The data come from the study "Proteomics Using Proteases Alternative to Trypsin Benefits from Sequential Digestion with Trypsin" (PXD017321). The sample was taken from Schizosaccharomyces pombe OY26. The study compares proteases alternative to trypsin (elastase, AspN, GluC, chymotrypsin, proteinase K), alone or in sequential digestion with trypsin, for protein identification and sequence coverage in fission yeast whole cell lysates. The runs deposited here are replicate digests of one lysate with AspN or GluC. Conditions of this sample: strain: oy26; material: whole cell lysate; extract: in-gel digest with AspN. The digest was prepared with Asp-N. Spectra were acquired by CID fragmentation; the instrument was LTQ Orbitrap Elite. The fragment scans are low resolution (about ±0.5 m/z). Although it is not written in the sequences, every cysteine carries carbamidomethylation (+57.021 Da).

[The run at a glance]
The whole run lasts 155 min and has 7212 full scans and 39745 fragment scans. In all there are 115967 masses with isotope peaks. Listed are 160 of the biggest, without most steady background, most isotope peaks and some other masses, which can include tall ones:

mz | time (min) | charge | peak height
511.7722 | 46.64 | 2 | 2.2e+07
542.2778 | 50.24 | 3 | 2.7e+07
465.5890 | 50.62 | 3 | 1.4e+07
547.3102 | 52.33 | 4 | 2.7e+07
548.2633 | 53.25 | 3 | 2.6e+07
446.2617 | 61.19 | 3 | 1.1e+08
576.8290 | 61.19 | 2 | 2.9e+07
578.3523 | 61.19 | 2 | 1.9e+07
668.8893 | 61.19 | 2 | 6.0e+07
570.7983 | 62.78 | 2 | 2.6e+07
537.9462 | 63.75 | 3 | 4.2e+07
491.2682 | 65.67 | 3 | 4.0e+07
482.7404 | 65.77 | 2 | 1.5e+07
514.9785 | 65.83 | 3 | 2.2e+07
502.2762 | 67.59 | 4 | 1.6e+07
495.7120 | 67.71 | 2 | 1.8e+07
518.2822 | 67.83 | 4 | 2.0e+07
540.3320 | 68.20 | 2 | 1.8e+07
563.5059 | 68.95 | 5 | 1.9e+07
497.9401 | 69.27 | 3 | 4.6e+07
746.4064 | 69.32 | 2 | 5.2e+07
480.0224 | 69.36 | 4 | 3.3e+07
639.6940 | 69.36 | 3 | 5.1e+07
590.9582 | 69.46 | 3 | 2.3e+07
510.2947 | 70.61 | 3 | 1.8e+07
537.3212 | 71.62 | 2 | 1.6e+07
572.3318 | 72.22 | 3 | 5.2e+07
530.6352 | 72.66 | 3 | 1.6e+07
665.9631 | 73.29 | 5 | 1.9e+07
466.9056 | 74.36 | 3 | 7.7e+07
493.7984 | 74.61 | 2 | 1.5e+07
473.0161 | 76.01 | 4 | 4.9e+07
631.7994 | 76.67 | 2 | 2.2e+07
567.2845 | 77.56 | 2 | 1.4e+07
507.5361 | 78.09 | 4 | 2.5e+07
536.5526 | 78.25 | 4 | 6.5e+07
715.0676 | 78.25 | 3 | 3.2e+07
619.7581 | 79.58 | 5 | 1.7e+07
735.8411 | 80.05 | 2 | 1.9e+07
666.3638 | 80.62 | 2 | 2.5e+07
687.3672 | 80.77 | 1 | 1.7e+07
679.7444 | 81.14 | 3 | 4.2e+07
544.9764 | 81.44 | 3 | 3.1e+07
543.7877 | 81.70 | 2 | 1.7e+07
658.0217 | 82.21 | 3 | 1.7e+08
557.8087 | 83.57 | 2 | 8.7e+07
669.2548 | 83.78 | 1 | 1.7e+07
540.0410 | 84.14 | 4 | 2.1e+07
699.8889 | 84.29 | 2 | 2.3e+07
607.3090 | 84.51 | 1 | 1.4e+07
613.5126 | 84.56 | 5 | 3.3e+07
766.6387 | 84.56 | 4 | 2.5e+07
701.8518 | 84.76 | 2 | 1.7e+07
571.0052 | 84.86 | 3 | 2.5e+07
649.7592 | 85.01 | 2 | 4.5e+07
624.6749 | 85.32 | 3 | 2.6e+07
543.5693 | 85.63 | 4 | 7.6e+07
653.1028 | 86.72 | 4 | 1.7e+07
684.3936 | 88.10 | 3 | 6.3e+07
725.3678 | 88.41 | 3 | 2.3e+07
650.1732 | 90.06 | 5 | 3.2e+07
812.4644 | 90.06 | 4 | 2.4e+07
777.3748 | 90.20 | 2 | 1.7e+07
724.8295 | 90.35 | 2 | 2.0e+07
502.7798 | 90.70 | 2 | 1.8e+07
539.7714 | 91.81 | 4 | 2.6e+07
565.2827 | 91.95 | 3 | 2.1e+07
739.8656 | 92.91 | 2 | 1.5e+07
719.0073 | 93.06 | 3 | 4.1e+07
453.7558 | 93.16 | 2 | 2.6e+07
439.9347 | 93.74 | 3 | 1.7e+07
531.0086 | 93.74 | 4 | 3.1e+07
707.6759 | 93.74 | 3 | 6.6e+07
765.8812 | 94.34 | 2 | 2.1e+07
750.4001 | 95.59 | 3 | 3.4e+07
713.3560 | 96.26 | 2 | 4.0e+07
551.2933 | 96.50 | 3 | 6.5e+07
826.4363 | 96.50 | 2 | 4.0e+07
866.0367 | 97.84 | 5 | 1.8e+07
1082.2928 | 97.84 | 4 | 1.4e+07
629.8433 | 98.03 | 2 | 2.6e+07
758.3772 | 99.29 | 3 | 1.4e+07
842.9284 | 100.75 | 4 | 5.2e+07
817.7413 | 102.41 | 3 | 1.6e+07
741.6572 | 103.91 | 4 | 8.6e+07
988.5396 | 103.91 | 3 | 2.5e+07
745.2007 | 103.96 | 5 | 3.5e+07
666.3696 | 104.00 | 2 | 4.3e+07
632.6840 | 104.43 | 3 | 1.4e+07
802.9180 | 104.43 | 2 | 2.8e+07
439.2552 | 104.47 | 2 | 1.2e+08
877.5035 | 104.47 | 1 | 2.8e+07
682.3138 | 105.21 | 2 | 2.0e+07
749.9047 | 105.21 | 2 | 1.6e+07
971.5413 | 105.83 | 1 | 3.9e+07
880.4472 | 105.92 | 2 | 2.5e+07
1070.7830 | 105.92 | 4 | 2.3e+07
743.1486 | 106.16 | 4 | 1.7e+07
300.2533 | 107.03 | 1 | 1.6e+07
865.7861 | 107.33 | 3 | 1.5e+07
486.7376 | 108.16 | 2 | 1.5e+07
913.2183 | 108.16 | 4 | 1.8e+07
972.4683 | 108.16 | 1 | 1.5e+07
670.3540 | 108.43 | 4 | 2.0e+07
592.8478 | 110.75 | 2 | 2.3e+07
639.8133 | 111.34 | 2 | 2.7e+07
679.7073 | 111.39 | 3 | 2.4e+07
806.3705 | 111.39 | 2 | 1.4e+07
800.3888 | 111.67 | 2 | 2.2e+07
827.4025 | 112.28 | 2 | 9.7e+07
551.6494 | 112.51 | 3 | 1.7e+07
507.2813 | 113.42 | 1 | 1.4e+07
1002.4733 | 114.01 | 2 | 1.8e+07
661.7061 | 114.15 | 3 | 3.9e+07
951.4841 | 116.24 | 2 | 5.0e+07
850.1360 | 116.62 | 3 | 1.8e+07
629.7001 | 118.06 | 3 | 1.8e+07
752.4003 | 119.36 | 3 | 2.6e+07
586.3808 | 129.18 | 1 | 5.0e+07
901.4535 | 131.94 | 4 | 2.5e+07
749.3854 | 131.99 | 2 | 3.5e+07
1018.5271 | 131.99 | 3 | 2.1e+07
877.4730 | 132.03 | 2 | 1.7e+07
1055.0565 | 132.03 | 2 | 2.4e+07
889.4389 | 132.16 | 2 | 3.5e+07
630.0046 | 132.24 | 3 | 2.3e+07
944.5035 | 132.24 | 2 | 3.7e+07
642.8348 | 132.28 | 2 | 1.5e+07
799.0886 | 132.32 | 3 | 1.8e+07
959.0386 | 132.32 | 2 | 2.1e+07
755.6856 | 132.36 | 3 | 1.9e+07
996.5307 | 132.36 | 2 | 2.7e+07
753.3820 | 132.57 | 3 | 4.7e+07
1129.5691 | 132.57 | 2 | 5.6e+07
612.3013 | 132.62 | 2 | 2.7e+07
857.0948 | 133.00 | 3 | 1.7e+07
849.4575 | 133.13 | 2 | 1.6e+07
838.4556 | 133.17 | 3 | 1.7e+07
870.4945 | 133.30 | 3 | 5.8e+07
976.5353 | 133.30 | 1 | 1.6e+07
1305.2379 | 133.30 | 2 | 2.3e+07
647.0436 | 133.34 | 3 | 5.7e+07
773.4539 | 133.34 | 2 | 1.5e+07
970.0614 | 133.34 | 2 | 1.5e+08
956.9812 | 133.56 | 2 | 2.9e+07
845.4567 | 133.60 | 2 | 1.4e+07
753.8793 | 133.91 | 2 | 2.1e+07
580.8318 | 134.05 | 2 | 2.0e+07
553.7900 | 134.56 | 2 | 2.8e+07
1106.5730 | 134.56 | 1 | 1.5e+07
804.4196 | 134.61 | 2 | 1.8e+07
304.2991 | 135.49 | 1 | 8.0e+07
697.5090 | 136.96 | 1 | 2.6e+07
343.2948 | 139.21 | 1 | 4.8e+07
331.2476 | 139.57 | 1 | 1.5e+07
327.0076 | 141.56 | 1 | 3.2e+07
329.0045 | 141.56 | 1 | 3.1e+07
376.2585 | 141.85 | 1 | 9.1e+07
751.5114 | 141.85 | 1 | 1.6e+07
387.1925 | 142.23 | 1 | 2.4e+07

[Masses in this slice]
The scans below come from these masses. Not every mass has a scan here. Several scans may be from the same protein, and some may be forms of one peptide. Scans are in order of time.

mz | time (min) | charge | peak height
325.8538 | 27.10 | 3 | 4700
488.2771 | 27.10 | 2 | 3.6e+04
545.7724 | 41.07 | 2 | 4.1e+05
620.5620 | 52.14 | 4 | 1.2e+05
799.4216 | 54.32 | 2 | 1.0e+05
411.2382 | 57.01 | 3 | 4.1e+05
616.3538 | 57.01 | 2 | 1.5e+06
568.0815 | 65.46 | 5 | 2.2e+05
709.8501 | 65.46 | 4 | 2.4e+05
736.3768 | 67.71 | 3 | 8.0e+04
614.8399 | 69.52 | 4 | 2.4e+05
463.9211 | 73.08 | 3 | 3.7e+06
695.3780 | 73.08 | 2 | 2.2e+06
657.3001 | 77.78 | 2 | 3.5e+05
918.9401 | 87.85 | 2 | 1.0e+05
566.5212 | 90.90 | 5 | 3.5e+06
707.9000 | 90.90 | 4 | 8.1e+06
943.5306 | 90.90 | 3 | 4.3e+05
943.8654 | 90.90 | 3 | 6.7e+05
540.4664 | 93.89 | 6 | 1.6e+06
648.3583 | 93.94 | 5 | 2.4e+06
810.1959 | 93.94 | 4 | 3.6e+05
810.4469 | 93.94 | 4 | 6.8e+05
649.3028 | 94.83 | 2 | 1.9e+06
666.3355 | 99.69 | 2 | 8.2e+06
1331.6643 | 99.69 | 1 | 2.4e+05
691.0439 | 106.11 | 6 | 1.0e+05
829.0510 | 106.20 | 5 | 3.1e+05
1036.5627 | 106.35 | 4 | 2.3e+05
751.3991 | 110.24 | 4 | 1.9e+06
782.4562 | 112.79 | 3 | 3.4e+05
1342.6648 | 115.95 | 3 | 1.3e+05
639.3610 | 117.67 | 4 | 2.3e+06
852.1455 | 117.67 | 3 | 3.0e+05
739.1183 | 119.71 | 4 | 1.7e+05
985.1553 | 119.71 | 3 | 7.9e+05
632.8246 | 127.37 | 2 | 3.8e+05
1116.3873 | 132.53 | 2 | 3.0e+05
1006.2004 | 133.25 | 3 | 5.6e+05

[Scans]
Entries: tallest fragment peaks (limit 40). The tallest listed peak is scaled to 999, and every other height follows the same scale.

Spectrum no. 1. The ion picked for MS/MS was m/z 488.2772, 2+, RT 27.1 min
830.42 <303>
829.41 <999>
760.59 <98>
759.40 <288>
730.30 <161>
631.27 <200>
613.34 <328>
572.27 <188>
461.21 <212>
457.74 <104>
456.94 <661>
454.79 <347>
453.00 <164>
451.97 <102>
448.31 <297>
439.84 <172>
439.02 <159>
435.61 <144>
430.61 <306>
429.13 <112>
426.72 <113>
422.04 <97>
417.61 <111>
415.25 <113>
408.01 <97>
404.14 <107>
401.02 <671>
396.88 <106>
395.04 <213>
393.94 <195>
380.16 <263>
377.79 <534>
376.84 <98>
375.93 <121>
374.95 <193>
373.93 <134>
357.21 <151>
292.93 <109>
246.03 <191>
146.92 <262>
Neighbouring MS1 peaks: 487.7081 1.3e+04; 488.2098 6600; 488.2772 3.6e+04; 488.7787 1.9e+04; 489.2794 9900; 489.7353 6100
Top candidate: SEKKVSAVQ, probability 99%
From: Heat shock protein 60, mitochondrial (hsp60, Q09864)
Identified fragments: 146.92 [y1]; 246.03 [y2]; 380.16 [y7++]; 404.14 [y4]; 415.25 [b8++]; 572.27 [b5]; 631.27 [y6]; 730.30 [b7]; 759.40 [y7]; 760.59 [y7 isotope]; 829.41 [b8]; 830.42 [b8 isotope]

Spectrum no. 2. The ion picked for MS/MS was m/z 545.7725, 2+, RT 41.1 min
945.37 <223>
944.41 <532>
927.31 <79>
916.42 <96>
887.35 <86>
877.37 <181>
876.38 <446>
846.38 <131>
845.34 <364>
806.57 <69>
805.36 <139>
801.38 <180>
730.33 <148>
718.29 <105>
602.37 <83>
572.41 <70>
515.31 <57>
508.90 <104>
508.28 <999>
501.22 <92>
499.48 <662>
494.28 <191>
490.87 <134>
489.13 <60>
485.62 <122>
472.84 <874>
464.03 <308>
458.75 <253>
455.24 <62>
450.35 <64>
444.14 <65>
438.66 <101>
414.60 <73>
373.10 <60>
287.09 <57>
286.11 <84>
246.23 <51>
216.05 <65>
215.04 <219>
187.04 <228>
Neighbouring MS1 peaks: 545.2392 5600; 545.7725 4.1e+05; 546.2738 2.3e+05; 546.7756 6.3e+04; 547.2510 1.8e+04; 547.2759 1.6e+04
Top candidate: DVASKTNEVAG, probability 99%
From: Heat shock protein 60, mitochondrial (hsp60, Q09864)
Identified fragments: 187.04 [a2]; 215.04 [b2]; 246.23 [y3]; 286.11 [b3]; 373.10 [b4]; 438.66 [y9++]; 472.84 [b9++]; 489.13 [y5]; 501.22 [b5]; 508.28 [b10++]; 602.37 [b6]; 718.29 [y7]; 805.36 [y8]; 845.34 [b8]; 846.38 [b8 isotope]; 876.38 [y9]; 877.37 [y9 isotope]; 916.42 [a9]; 927.31 [b9-NH3]; 944.41 [b9]; 945.37 [b9 isotope]

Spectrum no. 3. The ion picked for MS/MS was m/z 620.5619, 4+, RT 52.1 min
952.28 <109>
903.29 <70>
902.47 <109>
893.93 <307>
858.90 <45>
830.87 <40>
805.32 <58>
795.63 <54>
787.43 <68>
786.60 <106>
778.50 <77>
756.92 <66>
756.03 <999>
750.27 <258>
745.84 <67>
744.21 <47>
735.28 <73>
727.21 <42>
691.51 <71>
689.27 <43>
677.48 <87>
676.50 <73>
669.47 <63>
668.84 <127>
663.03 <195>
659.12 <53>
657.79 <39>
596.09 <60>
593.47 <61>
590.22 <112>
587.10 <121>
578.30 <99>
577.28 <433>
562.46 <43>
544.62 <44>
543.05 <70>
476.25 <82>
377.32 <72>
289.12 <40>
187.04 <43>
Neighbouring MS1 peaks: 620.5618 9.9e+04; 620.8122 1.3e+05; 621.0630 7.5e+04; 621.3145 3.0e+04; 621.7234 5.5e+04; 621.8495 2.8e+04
Top candidate: DVSIEKAQPHHLGSCGSVTVTKE, probability 99%
From: Heat shock protein 60, mitochondrial (hsp60, Q09864)
Identified fragments: 377.32 [y3]; 476.25 [y4]; 577.28 [y5]; 578.30 [y5 isotope]; 663.03 [b19-H2O+++ or b19-NH3+++]; 668.84 [b19+++]; 676.50 [y6]; 756.03 [y21+++]; 858.90 [b16++]; 902.47 [b17++]; 952.28 [b18++]

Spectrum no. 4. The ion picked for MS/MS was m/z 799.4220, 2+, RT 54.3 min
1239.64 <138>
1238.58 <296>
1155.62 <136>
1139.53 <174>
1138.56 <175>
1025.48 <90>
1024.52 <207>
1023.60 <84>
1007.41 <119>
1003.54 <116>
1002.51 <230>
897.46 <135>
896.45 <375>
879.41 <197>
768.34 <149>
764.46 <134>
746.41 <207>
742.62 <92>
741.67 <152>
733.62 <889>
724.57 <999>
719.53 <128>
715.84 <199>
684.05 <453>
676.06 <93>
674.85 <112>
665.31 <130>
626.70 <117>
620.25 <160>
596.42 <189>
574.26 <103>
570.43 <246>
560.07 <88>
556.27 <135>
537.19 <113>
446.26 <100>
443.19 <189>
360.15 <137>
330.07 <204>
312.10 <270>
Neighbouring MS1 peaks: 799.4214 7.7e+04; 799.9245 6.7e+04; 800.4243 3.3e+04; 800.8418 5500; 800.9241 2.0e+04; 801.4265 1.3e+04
Top candidate: DTIIMKGAGDHVKVN, probability 99%
From: Heat shock protein 60, mitochondrial (hsp60, Q09864)
Identified fragments: 312.10 [b3-H2O]; 330.07 [b3]; 360.15 [y3]; 443.19 [b4]; 556.27 [b5-H2O]; 570.43 [b11++]; 574.26 [b5]; 596.42 [y5]; 684.05 [b13++]; 724.57 [b14-H2O++]; 733.62 [b14++]; 768.34 [y7]; 879.41 [y9-NH3]; 896.45 [y9]; 897.46 [y9 isotope]; 1002.51 [b10]; 1003.54 [b10 isotope]; 1024.52 [y10]; 1025.48 [y10 isotope]; 1138.56 [y11-NH3]; 1139.53 [b11]; 1155.62 [y11]; 1238.58 [b12]; 1239.64 [b12 isotope]

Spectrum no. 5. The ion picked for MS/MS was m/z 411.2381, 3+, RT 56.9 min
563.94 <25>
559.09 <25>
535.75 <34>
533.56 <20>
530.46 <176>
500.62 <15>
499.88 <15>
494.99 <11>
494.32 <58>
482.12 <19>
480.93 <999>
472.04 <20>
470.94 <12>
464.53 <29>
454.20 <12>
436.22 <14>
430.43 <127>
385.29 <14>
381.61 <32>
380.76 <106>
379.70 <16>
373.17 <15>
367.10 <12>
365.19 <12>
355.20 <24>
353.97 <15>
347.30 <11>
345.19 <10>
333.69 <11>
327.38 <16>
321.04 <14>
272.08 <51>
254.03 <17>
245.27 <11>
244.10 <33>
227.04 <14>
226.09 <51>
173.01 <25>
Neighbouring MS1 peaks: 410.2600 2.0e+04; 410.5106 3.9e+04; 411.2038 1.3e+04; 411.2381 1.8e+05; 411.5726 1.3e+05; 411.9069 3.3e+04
Top candidate: DGVTVARSVSLK, probability 99%
From: Heat shock protein 60, mitochondrial (hsp60, Q09864)
Identified fragments: 173.01 [b2]; 244.10 [a3]; 272.08 [b3]; 355.20 [b4-H2O]; 380.76 [y7++]; 430.43 [y8++]; 480.93 [y9++]; 530.46 [y10++]; 559.09 [y11++]

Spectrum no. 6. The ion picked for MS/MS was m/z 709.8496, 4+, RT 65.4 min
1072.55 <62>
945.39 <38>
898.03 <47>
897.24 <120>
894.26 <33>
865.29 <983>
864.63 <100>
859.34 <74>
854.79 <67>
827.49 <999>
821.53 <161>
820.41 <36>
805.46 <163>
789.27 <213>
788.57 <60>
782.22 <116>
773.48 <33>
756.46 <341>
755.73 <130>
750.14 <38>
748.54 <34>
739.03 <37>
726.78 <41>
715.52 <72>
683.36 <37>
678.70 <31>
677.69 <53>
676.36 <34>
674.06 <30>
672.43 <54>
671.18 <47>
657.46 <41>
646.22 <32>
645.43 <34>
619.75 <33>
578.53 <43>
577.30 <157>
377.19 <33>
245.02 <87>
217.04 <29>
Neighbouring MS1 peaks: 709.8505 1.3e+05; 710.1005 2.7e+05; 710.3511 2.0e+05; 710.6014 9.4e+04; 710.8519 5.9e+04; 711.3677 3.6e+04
Compared with scan 3, this peptide measures about 357.15 Da heavier. The peaks in common include that scan's y3, y5, y6 and y21+++.
Top candidate: DEIDVSIEKAQPHHLGSCGSVTVTKE, probability 99%
From: Heat shock protein 60, mitochondrial (hsp60, Q09864)
Identified fragments: 217.04 [a2]; 245.02 [b2]; 377.19 [y3]; 577.30 [y5]; 676.36 [y6]; 755.73 [y21+++]; 756.46 [y14++]; 820.41 [y8]; 827.49 [y23+++]; 897.24 [b25+++]

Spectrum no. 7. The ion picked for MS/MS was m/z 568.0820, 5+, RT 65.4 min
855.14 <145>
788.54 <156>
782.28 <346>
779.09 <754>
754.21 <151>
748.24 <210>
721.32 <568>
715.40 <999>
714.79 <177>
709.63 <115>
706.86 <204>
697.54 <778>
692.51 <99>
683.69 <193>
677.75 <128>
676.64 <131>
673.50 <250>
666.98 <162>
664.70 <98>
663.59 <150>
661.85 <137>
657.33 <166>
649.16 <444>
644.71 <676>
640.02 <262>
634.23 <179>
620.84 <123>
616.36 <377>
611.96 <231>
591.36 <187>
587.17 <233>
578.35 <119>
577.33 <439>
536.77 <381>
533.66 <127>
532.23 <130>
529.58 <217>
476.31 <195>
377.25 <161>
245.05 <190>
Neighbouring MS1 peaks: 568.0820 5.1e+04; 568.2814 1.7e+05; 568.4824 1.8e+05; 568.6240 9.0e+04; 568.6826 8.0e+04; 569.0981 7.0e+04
The same neutral mass as scan 6, in a different charge state and at about the same time. The peaks in common include scan 6's b2, y3, y5 and y6.
Top candidate: DEIDVSIEKAQPHHLGSCGSVTVTKE, probability 90%
From: Heat shock protein 60, mitochondrial (hsp60, Q09864)
Identified fragments: 245.05 [b2]; 377.25 [y3]; 476.31 [y4]; 577.33 [y5]; 578.35 [y5 isotope]; 663.59 [b12++]; 676.64 [y6]; 721.32 [b20+++]

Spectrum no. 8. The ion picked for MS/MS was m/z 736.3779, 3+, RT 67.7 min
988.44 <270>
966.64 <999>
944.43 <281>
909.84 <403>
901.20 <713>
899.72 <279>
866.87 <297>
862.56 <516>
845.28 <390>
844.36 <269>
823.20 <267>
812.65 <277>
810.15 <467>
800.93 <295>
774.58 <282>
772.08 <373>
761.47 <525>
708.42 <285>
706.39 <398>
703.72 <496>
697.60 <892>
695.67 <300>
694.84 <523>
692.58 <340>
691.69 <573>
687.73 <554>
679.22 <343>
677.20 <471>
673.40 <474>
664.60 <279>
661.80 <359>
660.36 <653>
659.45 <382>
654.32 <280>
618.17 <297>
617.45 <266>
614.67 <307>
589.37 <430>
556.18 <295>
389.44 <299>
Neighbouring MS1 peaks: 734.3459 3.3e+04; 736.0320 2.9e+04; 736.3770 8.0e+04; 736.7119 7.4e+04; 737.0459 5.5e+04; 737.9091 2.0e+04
Top candidate: DVASKTNEVAGDGTTTATVLTR, probability 90%
From: Heat shock protein 60, mitochondrial (hsp60, Q09864)
Identified fragments: 389.44 [y3]; 589.37 [y5]; 660.36 [y6]; 664.60 [b14-H2O++]; 673.40 [b14++]; 761.47 [y7]; 774.58 [b16++]; 800.93 [b17-H2O++]; 810.15 [b17++]; 845.28 [b8]; 862.56 [y8]; 909.84 [b19++]; 944.43 [b9]; 966.64 [b20++]

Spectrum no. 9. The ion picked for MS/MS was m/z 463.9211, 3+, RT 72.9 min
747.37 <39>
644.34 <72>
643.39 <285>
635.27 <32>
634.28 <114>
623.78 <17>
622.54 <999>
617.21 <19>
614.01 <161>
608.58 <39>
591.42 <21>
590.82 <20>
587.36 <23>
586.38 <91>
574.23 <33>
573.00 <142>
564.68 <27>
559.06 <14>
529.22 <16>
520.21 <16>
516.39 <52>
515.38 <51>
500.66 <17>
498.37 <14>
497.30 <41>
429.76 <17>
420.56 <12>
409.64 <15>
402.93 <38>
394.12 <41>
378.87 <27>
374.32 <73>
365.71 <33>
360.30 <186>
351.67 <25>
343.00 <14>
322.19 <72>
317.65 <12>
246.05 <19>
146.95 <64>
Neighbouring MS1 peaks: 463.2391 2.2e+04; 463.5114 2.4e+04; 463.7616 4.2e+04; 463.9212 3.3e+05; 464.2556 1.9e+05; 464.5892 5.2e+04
Top candidate: DKFENLGARLVQ, probability 99%
From: Heat shock protein 60, mitochondrial (hsp60, Q09864)
Identified fragments: 146.95 [y1]; 322.19 [y6++]; 374.32 [b6++]; 378.87 [y7++]; 402.93 [b7++]; 497.30 [y4-H2O]; 498.37 [y4-H2O isotope]; 515.38 [y4]; 516.39 [b9++]; 520.21 [b4]; 573.00 [b10++]; 586.38 [y5]; 587.36 [y5 isotope]; 622.54 [b11++]; 634.28 [b5]; 635.27 [b5 isotope]; 643.39 [y6]; 644.34 [y6 isotope]; 747.37 [b6]

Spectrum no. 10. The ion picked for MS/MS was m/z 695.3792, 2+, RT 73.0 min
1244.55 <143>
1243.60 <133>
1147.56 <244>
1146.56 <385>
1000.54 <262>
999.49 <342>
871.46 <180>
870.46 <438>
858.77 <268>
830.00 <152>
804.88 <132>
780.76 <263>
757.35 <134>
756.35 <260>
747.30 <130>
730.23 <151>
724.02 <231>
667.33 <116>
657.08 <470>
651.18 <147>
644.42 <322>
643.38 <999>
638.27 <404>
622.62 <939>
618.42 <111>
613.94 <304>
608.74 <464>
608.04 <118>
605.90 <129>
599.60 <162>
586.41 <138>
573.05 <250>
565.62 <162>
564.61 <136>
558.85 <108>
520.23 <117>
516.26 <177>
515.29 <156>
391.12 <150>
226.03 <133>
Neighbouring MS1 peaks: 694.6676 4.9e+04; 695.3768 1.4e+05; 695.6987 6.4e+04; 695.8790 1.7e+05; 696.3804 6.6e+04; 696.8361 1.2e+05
The same neutral mass as scan 9, at another charge and at about the same time. Recurring here: scan 9's b4, b6, b9++, b11++, y4, y5 and y6.
Top candidate: DKFENLGARLVQ, probability 99%
From: Heat shock protein 60, mitochondrial (hsp60, Q09864)
Identified fragments: 226.03 [b2-H2O]; 391.12 [b3]; 515.29 [y4]; 516.26 [b9++]; 520.23 [b4]; 586.41 [y5]; 622.62 [b11++]; 638.27 [y11++]; 643.38 [y6]; 644.42 [y6 isotope]; 730.23 [b6-NH3]; 747.30 [b6]; 756.35 [y7]; 757.35 [y7 isotope]; 870.46 [y8]; 871.46 [y8 isotope]; 999.49 [y9]; 1000.54 [y9 isotope]; 1146.56 [y10]; 1147.56 [y10 isotope]; 1243.60 [b11]

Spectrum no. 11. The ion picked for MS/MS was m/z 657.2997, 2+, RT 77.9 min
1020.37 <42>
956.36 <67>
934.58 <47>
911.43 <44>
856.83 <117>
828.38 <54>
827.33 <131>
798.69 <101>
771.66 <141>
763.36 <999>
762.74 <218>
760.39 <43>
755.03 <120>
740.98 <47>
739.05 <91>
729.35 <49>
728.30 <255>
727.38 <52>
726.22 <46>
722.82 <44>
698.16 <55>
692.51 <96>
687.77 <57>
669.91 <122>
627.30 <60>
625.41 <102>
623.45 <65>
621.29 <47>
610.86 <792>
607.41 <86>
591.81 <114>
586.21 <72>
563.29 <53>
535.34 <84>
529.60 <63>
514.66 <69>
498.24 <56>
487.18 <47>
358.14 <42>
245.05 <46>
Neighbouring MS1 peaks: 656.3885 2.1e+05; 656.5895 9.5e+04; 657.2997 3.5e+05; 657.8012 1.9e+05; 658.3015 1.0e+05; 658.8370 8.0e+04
Top candidate: DELEVTEGM(+15.99)KF, probability 99%
From: Heat shock protein 60, mitochondrial (hsp60, Q09864)
Identified fragments: 245.05 [b2]; 358.14 [b3]; 487.18 [b4]; 498.24 [y4]; 535.34 [y9++]; 586.21 [b5]; 627.30 [y5]; 728.30 [y6]; 729.35 [y6 isotope]; 827.33 [y7]; 828.38 [y7 isotope]; 956.36 [y8]; 1020.37 [b9]

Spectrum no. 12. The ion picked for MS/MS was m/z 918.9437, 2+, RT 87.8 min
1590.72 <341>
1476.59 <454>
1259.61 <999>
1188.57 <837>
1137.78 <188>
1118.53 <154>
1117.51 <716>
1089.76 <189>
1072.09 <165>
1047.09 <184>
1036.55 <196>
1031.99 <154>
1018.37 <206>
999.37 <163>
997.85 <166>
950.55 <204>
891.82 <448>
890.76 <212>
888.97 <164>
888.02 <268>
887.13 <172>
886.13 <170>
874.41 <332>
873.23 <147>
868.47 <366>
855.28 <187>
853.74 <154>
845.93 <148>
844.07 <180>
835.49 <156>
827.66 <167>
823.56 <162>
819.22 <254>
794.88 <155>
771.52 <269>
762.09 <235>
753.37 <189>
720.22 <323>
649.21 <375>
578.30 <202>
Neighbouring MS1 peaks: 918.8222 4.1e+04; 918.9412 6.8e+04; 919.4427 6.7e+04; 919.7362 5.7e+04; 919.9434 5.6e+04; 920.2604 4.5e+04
Top candidate: AIFSETVRNVAAGCNPM, probability 99%
From: Heat shock protein 60, mitochondrial (hsp60, Q09864)
Identified fragments: 578.30 [y5]; 649.21 [y6 or b6]; 720.22 [y7]; 753.37 [y14++]; 819.22 [y8]; 874.41 [y16-H2O++]; 1018.37 [b9]; 1117.51 [b10]; 1118.53 [b10 isotope]; 1188.57 [y11 or b11]; 1259.61 [b12]; 1476.59 [b14]; 1590.72 [b15]

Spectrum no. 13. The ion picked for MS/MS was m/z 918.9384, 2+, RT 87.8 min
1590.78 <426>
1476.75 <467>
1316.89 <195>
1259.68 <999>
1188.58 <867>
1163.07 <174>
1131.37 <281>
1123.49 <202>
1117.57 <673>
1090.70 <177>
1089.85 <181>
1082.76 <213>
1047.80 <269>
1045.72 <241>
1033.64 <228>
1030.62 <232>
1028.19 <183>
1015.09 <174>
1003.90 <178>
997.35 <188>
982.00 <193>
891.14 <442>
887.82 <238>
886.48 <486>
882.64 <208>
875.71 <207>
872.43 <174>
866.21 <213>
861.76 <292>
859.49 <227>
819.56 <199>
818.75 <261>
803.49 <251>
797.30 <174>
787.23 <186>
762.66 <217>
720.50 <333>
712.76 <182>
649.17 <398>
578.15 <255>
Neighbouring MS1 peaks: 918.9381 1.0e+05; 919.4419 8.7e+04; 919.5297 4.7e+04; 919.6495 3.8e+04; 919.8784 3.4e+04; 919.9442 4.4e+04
Same precursor as scan 12 and at about the same time. Recurring here: scan 12's b10, b12, b14, b15 and y5.
Top candidate: AIFSETVRNVAAGCNPM, probability 99%
From: Heat shock protein 60, mitochondrial (hsp60, Q09864)
Identified fragments: 578.15 [y5]; 649.17 [y6]; 886.48 [b8-H2O]; 1117.57 [b10]; 1188.58 [y11]; 1259.68 [b12]; 1476.75 [b14]; 1590.78 [b15]

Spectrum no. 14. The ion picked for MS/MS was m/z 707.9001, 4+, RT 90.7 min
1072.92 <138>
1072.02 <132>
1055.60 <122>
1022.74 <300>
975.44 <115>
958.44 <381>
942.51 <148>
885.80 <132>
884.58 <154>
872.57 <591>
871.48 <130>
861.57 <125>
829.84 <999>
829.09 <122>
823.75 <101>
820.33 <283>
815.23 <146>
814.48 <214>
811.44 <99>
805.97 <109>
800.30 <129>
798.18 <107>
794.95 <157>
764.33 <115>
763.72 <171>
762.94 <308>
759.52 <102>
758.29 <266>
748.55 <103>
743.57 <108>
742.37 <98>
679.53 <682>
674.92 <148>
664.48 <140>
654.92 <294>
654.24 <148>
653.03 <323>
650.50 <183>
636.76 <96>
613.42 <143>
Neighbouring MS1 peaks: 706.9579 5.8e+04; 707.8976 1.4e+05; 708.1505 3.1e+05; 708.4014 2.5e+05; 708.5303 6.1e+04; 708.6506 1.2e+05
Top candidate: DVKSQKVEFENPLILLSEKKVSAVQ, probability 99%
From: Heat shock protein 60, mitochondrial (hsp60, Q09864)
Identified fragments: 653.03 [b11++]; 762.94 [y14++]; 814.48 [b14++]; 820.33 [y15++]; 829.84 [y22+++]; 871.48 [y8-NH3 or b15++]; 872.57 [y23+++]; 884.58 [y16++]; 958.44 [y17++]; 975.44 [y9]; 1022.74 [y18++]; 1072.02 [y19++]

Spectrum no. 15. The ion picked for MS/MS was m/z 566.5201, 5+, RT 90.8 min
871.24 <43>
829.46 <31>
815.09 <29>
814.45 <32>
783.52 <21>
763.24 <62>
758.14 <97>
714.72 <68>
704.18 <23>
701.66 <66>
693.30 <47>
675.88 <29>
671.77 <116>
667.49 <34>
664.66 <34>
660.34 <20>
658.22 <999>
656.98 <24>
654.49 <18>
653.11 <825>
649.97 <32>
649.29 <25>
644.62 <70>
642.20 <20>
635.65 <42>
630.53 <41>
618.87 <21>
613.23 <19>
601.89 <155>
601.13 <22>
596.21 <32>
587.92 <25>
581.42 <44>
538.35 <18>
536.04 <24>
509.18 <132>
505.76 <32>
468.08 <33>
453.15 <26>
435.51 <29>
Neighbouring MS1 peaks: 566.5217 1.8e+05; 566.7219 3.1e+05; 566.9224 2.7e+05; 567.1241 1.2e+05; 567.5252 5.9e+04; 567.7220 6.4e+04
Top candidate: DVKSQKVEFENPLILLSEKKVSAVQ, probability 90%
From: Heat shock protein 60, mitochondrial (hsp60, Q09864)
Identified fragments: 509.18 [y14+++]; 653.11 [b11++]; 658.22 [y12++]; 758.14 [b13++]

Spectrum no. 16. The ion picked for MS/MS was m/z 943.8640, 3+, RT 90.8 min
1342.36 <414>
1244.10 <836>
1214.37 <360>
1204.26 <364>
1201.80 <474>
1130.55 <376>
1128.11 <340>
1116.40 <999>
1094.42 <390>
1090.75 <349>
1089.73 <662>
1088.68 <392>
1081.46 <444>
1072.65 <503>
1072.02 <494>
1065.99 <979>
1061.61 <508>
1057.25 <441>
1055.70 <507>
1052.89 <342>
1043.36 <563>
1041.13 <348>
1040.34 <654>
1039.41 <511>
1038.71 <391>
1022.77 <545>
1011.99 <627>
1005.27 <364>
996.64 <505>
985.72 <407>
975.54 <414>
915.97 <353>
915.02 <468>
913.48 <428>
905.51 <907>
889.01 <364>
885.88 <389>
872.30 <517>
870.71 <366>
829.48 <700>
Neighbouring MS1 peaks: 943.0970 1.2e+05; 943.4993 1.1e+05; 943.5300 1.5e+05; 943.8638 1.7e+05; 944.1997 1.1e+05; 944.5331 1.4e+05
Top candidate: DVKSQKVEFENPLILLSEKKVSAVQ isolated at M+1, probability 85%
From: Heat shock protein 60, mitochondrial (hsp60, Q09864)
Identified fragments: 975.54 [y9]; 1022.77 [y18++]; 1061.61 [b9]; 1072.02 [y19++]; 1088.68 [y10]; 1201.80 [y11]; 1244.10 [y22++]

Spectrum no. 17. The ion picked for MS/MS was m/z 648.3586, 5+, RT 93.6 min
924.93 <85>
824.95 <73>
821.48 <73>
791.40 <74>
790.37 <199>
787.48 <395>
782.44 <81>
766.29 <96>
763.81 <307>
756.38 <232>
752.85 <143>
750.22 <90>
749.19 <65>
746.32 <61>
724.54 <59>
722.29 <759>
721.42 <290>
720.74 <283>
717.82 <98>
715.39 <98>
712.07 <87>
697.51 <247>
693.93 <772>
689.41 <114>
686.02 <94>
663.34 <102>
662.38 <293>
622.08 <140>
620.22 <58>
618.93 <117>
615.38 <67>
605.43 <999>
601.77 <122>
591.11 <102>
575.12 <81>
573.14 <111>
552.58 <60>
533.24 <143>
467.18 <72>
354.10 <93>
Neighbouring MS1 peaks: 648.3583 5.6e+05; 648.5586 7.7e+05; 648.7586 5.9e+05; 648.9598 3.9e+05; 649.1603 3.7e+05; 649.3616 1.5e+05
Top candidate: DTHIGELLAKAMERVGKEGVITVKEGRTIS, probability 90%
From: Heat shock protein 60, mitochondrial (hsp60, Q09864)
Identified fragments: 354.10 [b3]; 467.18 [b4]; 533.24 [y5]; 601.77 [y11++]; 662.38 [y6]; 663.34 [y6 isotope]; 720.74 [y20+++]; 763.81 [y21+++]; 766.29 [b7]; 787.48 [y15++]; 790.37 [y7]; 791.40 [y7 isotope]

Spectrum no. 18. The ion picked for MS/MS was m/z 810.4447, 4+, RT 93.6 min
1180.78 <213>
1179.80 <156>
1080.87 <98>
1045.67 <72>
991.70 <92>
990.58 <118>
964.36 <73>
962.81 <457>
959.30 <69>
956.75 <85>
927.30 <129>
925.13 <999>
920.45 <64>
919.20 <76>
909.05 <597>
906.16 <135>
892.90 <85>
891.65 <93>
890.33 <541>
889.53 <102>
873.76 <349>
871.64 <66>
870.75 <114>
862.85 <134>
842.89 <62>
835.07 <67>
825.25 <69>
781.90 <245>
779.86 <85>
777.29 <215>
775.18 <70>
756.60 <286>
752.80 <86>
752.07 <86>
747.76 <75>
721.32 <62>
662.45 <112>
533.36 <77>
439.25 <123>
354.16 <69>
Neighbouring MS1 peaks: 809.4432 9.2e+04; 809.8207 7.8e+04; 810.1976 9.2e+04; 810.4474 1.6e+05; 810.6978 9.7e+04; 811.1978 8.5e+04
Top candidate: DTHIGELLAKAMERVGKEGVITVKEGRTIS isolated at M+1, probability 30%
From: Heat shock protein 60, mitochondrial (hsp60, Q09864), if the peptide is right
Identified fragments: 354.16 [b3]; 439.25 [a4]; 533.36 [y5]; 662.45 [y6]; 862.85 [y24+++]; 889.53 [y8]; 990.58 [y9]; 991.70 [y9 isotope]; 1080.87 [y20++]

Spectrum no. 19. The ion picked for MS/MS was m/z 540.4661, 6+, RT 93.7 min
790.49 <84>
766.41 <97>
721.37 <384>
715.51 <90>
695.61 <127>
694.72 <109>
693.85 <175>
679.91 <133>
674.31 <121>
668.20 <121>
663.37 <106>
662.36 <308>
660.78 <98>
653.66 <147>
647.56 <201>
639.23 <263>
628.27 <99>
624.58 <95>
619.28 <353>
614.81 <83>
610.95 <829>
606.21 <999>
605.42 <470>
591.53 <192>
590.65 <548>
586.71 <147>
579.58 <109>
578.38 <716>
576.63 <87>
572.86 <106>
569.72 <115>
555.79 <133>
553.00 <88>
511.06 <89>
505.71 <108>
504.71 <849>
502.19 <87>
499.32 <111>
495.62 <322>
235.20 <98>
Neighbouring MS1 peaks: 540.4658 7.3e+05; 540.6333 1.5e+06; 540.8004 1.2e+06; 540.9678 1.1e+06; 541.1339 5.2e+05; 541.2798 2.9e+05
Same neutral mass as scan 17, in a different charge state and at about the same time. Recurring here: that scan's b7, y6 and y7.
Top candidate: DTHIGELLAKAMERVGKEGVITVKEGRTIS, probability 90%
From: Heat shock protein 60, mitochondrial (hsp60, Q09864)
Identified fragments: 662.36 [y6]; 663.37 [y6 isotope]; 766.41 [b7]; 790.49 [y7]

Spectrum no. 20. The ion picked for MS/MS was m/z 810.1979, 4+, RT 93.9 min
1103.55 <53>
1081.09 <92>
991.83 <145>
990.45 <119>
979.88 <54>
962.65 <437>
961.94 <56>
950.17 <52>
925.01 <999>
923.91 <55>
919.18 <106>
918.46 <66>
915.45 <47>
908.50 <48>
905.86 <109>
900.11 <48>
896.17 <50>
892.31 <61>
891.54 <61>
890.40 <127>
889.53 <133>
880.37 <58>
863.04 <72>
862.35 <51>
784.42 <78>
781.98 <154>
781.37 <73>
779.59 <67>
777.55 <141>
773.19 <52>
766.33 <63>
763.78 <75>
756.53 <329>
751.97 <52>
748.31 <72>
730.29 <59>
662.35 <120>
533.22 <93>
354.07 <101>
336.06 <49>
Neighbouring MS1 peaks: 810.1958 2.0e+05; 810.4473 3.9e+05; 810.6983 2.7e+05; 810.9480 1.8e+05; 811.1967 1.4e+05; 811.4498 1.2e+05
The same neutral mass as scan 17, in a different charge state and at about the same time. Recurring here: that scan's b3, b7, y5 and y6.
Top candidate: DTHIGELLAKAMERVGKEGVITVKEGRTIS, probability 90%
From: Heat shock protein 60, mitochondrial (hsp60, Q09864)
Identified fragments: 336.06 [b3-H2O]; 354.07 [b3]; 533.22 [y5]; 662.35 [y6]; 748.31 [b7-H2O]; 766.33 [b7]; 889.53 [y8]; 905.86 [y25+++ or y17-H2O++]; 925.01 [y26+++ or b17++]; 962.65 [y27+++]; 990.45 [y9 or b18++]; 1081.09 [y20++]; 1103.55 [y10]

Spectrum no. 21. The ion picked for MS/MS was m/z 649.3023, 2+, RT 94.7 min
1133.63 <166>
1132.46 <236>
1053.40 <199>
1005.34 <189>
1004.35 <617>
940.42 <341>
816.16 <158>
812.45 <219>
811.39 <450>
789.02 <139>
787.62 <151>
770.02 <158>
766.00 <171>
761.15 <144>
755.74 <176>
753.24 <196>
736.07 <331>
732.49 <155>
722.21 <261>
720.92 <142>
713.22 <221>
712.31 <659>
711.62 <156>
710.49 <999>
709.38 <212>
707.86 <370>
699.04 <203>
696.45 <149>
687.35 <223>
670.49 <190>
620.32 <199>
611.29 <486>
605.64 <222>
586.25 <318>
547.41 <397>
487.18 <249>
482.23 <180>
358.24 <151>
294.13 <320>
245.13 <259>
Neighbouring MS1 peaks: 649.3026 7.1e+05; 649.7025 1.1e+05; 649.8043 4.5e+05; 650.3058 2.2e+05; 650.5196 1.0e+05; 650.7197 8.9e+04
Against scan 11, this peptide measures about 15.99 Da lighter. Shared peaks include that scan's b2, b3, b4 and b5. Moved by the same mass: that scan's b9 to 1004.35, y4 to 482.23, y5 to 611.29, y6 to 712.31, y7 to 811.39.
Top candidate: DELEVTEGMKF, probability 99%
From: Heat shock protein 60, mitochondrial (hsp60, Q09864)
Identified fragments: 245.13 [b2]; 294.13 [y2]; 358.24 [b3]; 482.23 [y4]; 487.18 [b4]; 586.25 [b5]; 611.29 [y5]; 687.35 [b6]; 712.31 [y6]; 713.22 [y6 isotope]; 811.39 [y7]; 812.45 [y7 isotope]; 940.42 [y8]; 1004.35 [b9]; 1005.34 [b9 isotope]; 1053.40 [y9]; 1132.46 [b10]; 1133.63 [b10 isotope]

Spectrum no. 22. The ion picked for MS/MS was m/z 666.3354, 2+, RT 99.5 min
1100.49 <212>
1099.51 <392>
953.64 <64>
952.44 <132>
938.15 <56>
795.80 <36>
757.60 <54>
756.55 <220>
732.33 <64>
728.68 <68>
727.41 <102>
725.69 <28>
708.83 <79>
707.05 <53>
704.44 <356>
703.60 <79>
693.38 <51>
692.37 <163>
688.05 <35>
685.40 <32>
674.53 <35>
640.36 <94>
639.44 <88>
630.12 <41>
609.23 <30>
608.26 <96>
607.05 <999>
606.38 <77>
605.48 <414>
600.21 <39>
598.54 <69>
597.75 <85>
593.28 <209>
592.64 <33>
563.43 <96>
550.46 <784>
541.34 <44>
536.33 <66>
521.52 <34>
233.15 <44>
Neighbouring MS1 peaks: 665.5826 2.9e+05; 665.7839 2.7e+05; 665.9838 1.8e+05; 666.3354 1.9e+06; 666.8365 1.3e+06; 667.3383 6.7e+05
Top candidate: DRGYISPYFIT, probability 99%
From: Heat shock protein 60, mitochondrial (hsp60, Q09864)
Identified fragments: 233.15 [y2]; 550.46 [b9++]; 605.48 [b5]; 606.38 [b5 isotope]; 607.05 [b10++]; 640.36 [y5]; 692.37 [b6]; 693.38 [b6 isotope]; 727.41 [y6]; 952.44 [b8]; 1099.51 [b9]; 1100.49 [b9 isotope]

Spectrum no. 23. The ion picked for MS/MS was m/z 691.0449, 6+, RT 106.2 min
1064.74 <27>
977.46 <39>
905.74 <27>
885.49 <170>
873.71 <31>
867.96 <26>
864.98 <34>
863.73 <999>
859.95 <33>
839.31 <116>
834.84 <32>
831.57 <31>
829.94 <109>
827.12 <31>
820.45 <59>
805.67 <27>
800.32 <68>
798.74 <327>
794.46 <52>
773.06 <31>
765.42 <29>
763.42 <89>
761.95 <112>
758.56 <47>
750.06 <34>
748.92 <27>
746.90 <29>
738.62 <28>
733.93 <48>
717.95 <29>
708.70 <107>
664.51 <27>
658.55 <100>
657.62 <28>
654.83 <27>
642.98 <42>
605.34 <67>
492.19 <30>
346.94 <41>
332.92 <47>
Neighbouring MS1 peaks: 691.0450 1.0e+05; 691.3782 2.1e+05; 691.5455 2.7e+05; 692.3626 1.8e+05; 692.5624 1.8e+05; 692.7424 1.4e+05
Top candidate: DRGYISPYFITDVKSQKVEFENPLILLSEKKVSAVQ, probability 90%
From: Heat shock protein 60, mitochondrial (hsp60, Q09864)
Identified fragments: 492.19 [b4]; 605.34 [b5]; 763.42 [y14++]; 829.94 [y22+++]

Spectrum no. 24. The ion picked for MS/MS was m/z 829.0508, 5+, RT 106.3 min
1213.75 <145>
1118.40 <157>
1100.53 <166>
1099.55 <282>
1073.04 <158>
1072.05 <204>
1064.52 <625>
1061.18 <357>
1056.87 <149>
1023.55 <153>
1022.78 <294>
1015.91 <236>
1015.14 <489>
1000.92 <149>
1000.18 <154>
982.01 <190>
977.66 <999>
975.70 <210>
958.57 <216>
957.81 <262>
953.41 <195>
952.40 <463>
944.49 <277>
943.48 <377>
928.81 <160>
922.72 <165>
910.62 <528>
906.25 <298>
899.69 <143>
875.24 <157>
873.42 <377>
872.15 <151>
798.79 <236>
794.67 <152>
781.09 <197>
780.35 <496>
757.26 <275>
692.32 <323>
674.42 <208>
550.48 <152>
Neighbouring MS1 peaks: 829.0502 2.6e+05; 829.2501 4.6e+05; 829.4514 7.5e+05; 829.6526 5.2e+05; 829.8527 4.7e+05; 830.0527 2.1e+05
Compared with scan 14, the neutral mass is about 1312.65 Da heavier. The peaks in common include that scan's y9, y18++ and y19++.
Top candidate: DRGYISPYFITDVKSQKVEFENPLILLSEKKVSAVQ, probability 90%
From: Heat shock protein 60, mitochondrial (hsp60, Q09864)
Identified fragments: 550.48 [b9++]; 674.42 [b6-H2O]; 692.32 [b6]; 872.15 [b15++ or y23+++]; 873.42 [b22+++]; 943.48 [b24+++ or y25+++]; 952.40 [b8]; 953.41 [b8 isotope]; 975.70 [y9]; 977.66 [y26+++]; 1000.18 [b17++]; 1015.14 [y27+++]; 1022.78 [y18++]; 1072.05 [y19++]; 1099.55 [b9]; 1100.53 [b9 isotope]; 1118.40 [y29+++]

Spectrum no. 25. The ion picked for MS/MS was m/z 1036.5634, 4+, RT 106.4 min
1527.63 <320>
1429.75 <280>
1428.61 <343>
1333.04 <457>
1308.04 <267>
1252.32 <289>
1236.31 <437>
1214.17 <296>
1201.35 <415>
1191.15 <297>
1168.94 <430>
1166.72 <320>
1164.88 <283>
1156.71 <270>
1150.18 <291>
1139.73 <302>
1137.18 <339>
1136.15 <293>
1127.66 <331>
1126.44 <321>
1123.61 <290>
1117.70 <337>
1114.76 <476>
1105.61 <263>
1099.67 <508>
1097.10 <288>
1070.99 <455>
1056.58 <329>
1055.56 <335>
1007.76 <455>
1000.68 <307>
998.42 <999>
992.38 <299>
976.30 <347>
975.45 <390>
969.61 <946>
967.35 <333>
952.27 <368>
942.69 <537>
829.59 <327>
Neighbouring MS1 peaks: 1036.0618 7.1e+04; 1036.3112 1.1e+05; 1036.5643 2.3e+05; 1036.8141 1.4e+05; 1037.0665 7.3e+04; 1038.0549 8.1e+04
Top candidate: DRGYISPYFITDVKSQKVEFENPLILLSEKKVSAVQ isolated at M+2, probability 90%
From: Heat shock protein 60, mitochondrial (hsp60, Q09864)
Identified fragments: 829.59 [y22+++]; 952.27 [b8]; 975.45 [y9]; 1136.15 [y20++]; 1191.15 [y21-H2O++]; 1252.32 [b21++]; 1308.04 [y23++]; 1428.61 [b12]; 1429.75 [b12 isotope]; 1527.63 [b13]

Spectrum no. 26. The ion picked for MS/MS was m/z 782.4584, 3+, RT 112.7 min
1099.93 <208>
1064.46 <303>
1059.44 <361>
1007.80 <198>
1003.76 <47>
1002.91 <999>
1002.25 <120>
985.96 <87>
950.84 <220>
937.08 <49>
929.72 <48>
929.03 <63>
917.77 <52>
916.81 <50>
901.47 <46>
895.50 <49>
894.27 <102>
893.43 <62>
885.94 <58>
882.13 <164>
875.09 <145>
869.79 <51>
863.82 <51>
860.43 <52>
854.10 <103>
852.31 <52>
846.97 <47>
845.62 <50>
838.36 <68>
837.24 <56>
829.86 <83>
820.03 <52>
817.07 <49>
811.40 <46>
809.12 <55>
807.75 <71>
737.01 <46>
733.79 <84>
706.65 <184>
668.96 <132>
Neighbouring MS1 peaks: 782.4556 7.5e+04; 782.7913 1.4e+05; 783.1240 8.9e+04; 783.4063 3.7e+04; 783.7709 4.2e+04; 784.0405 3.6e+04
Top candidate: DILPSLELAAQQRRPLVIIAE, probability 90%
From: Heat shock protein 60, mitochondrial (hsp60, Q09864)
Identified fragments: 668.96 [y18+++]; 706.65 [y19+++]; 733.79 [b20+++]; 854.10 [y15++]; 1002.91 [y18++]; 1007.80 [b18++]; 1059.44 [y19++]; 1064.46 [b19++]; 1099.93 [b20++]

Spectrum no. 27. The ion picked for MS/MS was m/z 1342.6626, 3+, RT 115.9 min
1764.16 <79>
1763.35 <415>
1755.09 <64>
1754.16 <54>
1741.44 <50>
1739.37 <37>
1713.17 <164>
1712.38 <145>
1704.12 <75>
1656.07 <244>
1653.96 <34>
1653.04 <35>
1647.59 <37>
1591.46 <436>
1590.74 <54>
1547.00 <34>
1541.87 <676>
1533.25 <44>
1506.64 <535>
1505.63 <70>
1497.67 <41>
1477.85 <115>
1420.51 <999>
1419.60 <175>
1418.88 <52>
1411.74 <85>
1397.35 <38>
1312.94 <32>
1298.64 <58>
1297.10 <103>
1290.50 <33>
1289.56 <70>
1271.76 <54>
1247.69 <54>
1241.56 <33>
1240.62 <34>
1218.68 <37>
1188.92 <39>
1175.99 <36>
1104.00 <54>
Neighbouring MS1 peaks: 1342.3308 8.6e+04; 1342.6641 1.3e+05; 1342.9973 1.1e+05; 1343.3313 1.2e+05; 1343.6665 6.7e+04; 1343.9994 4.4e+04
Top candidate: DVASKTNEVAGDGTTTATVLTRAIFSETVRNVAAGCNPM isolated at M+1, probability 30%
From: Heat shock protein 60, mitochondrial (hsp60, Q09864), if the peptide is right
Identified fragments: 1289.56 [y12]; 1290.50 [y12 isotope]; 1419.60 [y27++ or b28++]; 1547.00 [b30++]; 1712.38 [y33++]; 1763.35 [y34++]

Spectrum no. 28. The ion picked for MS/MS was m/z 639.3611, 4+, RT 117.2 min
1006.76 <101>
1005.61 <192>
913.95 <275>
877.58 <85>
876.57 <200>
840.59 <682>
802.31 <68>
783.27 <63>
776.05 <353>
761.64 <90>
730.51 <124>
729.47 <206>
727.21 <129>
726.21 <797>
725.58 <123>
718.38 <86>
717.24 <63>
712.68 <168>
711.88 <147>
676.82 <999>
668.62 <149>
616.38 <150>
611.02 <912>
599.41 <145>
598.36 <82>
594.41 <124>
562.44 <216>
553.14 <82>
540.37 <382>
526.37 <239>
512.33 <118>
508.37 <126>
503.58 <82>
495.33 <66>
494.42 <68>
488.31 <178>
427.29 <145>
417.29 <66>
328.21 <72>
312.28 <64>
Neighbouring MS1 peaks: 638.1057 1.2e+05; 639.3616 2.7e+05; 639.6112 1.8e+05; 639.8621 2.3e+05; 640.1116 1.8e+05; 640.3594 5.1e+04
Top candidate: DLRRGIQLAVDNVVEFLQANKR, probability 99%
From: Heat shock protein 60, mitochondrial (hsp60, Q09864)
Identified fragments: 417.29 [y3]; 488.31 [y4]; 503.58 [y8++ or b9-H2O++]; 512.33 [b9++]; 598.36 [b5]; 599.41 [y5-NH3]; 616.38 [y5]; 676.82 [b12++]; 726.21 [b13++]; 729.47 [y6]; 730.51 [y6 isotope]; 802.31 [y14++]; 876.57 [y7]; 877.58 [y7 isotope]; 1005.61 [y8]; 1006.76 [y8 isotope]

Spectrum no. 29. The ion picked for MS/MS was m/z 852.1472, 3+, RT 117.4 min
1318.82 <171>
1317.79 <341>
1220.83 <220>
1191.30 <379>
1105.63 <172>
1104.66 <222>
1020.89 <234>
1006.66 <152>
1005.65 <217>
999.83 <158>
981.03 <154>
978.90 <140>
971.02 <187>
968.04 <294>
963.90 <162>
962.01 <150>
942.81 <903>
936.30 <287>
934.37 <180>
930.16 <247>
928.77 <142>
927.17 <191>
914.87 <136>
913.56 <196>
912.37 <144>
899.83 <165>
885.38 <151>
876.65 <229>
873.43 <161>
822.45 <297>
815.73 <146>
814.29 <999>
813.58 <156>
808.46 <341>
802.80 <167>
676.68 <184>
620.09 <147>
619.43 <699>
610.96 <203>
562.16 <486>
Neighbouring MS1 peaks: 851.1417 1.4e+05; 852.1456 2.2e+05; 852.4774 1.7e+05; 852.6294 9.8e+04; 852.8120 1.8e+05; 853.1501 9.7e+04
Same neutral mass as scan 28, in a different charge state and at about the same time. The peaks in common include scan 28's b12++, y7 and y8.
Top candidate: DLRRGIQLAVDNVVEFLQANKR, probability 90%
From: Heat shock protein 60, mitochondrial (hsp60, Q09864)
Identified fragments: 562.16 [b10++]; 619.43 [b11++]; 676.68 [b12++]; 814.29 [y21+++]; 822.45 [b7-NH3]; 876.65 [y7]; 913.56 [b16++ or y16-H2O++]; 1005.65 [y8]; 1104.66 [y9]; 1105.63 [y9 isotope]; 1317.79 [y11]; 1318.82 [y11 isotope]

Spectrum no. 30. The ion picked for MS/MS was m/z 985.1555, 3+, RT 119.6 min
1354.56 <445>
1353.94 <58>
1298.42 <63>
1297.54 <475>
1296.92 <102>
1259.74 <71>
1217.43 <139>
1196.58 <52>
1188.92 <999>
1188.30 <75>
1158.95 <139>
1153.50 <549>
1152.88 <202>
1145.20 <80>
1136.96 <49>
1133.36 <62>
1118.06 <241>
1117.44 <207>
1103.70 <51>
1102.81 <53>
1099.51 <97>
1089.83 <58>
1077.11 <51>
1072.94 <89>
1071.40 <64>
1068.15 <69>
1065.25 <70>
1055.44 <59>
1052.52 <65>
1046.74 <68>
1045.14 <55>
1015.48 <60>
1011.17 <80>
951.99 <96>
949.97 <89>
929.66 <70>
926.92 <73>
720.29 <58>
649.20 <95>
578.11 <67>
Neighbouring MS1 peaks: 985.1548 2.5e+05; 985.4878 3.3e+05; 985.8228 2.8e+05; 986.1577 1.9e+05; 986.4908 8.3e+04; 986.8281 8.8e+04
Top candidate: DGTTTATVLTRAIFSETVRNVAAGCNPM, probability 99%
From: Heat shock protein 60, mitochondrial (hsp60, Q09864)
Identified fragments: 578.11 [y5]; 649.20 [y6]; 720.29 [y7]; 1011.17 [b19++]; 1068.15 [b20++]; 1071.40 [y10-H2O]; 1099.51 [b11-H2O]; 1118.06 [b21++]; 1152.88 [b22++]; 1188.92 [b23++]; 1217.43 [b24++]; 1297.54 [b25++]; 1354.56 [b26++]

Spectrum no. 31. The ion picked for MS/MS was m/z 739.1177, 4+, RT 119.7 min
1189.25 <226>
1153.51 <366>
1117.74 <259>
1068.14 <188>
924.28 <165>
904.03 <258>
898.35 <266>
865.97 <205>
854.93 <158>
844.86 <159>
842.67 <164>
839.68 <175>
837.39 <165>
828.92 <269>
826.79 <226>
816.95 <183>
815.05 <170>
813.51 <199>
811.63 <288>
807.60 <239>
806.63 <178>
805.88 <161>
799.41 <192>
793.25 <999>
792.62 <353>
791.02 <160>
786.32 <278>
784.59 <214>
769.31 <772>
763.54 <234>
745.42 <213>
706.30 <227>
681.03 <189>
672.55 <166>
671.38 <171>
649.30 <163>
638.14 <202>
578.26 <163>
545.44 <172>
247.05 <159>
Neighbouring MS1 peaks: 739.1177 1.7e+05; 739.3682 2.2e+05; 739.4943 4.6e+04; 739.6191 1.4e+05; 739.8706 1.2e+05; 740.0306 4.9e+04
The same neutral mass as scan 30, at another charge and at about the same time. Recurring here: that scan's b20++, y5 and y6.
Top candidate: DGTTTATVLTRAIFSETVRNVAAGCNPM, probability 90%
From: Heat shock protein 60, mitochondrial (hsp60, Q09864)
Identified fragments: 247.05 [y2]; 545.44 [y10++]; 578.26 [y5]; 649.30 [y6]; 769.31 [b22+++]; 793.25 [b23+++]; 826.79 [y15++ or y23+++]; 1068.14 [b20++]; 1117.74 [b21++ or b11]; 1153.51 [y21++ or b22++]

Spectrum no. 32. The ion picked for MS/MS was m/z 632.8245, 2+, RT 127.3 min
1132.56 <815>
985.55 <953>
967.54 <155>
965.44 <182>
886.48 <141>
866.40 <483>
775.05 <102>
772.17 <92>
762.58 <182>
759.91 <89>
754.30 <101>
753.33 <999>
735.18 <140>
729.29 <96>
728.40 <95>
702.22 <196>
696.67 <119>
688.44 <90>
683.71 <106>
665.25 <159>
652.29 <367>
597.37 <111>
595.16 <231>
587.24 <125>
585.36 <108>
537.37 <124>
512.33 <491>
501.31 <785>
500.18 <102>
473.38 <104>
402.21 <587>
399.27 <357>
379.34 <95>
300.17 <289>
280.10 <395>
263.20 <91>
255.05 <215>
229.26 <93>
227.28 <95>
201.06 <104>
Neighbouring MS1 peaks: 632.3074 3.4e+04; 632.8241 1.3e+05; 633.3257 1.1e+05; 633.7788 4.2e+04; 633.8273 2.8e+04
Top candidate: DLAVLTDSAVFN, probability 99%
From: Heat shock protein 60, mitochondrial (hsp60, Q09864)
Identified fragments: 201.06 [a2]; 229.26 [b2]; 263.20 [y2-NH3]; 280.10 [y2]; 300.17 [b3]; 379.34 [y3]; 399.27 [b4]; 512.33 [b5]; 537.37 [y5]; 585.36 [a6]; 652.29 [y6]; 728.40 [b7]; 753.33 [y7]; 754.30 [y7 isotope]; 866.40 [y8]; 886.48 [b9]; 965.44 [y9]; 967.54 [b10-H2O]; 985.55 [b10]; 1132.56 [b11]

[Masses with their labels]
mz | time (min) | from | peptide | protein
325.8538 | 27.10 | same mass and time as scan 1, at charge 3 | SEKKVSAVQ | hsp60
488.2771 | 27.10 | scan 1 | SEKKVSAVQ | hsp60
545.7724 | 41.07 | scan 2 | DVASKTNEVAG | hsp60
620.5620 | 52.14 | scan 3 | DVSIEKAQPHHLGSCGSVTVTKE | hsp60
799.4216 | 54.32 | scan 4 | DTIIMKGAGDHVKVN | hsp60
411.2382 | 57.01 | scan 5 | DGVTVARSVSLK | hsp60
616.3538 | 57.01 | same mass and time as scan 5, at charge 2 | DGVTVARSVSLK | hsp60
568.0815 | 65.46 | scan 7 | DEIDVSIEKAQPHHLGSCGSVTVTKE | hsp60
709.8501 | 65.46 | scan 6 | DEIDVSIEKAQPHHLGSCGSVTVTKE | hsp60
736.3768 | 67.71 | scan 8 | DVASKTNEVAGDGTTTATVLTR | hsp60
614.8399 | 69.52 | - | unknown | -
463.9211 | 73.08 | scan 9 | DKFENLGARLVQ | hsp60
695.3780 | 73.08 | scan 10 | DKFENLGARLVQ | hsp60
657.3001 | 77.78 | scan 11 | DELEVTEGM(+15.99)KF | hsp60
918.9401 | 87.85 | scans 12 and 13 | AIFSETVRNVAAGCNPM | hsp60
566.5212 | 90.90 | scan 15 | DVKSQKVEFENPLILLSEKKVSAVQ | hsp60
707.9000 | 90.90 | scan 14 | DVKSQKVEFENPLILLSEKKVSAVQ | hsp60
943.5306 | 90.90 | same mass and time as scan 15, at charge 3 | DVKSQKVEFENPLILLSEKKVSAVQ | hsp60
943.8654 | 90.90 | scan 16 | DVKSQKVEFENPLILLSEKKVSAVQ isolated at M+1 | hsp60
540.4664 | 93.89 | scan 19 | DTHIGELLAKAMERVGKEGVITVKEGRTIS | hsp60
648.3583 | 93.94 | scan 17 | DTHIGELLAKAMERVGKEGVITVKEGRTIS | hsp60
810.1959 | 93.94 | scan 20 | DTHIGELLAKAMERVGKEGVITVKEGRTIS | hsp60
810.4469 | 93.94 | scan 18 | DTHIGELLAKAMERVGKEGVITVKEGRTIS isolated at M+1 (only a guess) | hsp60, if the peptide is right
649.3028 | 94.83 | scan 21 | DELEVTEGMKF | hsp60
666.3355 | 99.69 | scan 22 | DRGYISPYFIT | hsp60
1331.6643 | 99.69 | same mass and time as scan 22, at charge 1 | DRGYISPYFIT | hsp60
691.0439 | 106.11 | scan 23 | DRGYISPYFITDVKSQKVEFENPLILLSEKKVSAVQ | hsp60
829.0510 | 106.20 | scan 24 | DRGYISPYFITDVKSQKVEFENPLILLSEKKVSAVQ | hsp60
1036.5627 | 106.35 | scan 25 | DRGYISPYFITDVKSQKVEFENPLILLSEKKVSAVQ isolated at M+2 | hsp60
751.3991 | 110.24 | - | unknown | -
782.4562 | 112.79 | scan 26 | DILPSLELAAQQRRPLVIIAE | hsp60
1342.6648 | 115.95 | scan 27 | DVASKTNEVAGDGTTTATVLTRAIFSETVRNVAAGCNPM isolated at M+1 (only a guess) | hsp60, if the peptide is right
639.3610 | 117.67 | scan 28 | DLRRGIQLAVDNVVEFLQANKR | hsp60
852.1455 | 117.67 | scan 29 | DLRRGIQLAVDNVVEFLQANKR | hsp60
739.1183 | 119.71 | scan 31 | DGTTTATVLTRAIFSETVRNVAAGCNPM | hsp60
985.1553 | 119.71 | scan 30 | DGTTTATVLTRAIFSETVRNVAAGCNPM | hsp60
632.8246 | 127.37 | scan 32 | DLAVLTDSAVFN | hsp60
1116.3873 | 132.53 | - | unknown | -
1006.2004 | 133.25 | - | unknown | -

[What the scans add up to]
- Scans 1, 2, 3, 4, 5, 6, 7, 8, 9, 10, 11, 12, 13, 14, 15, 16, 17, 19, 20, 21, 22, 23, 24, 25, 26, 28, 29, 30, 31 and 32: 18 peptides of Heat shock protein 60, mitochondrial (hsp60, Q09864). These scans cover residues 83-167, 186-283 and 322-374 of its 582 residues. Scans 18 and 27 may belong here too.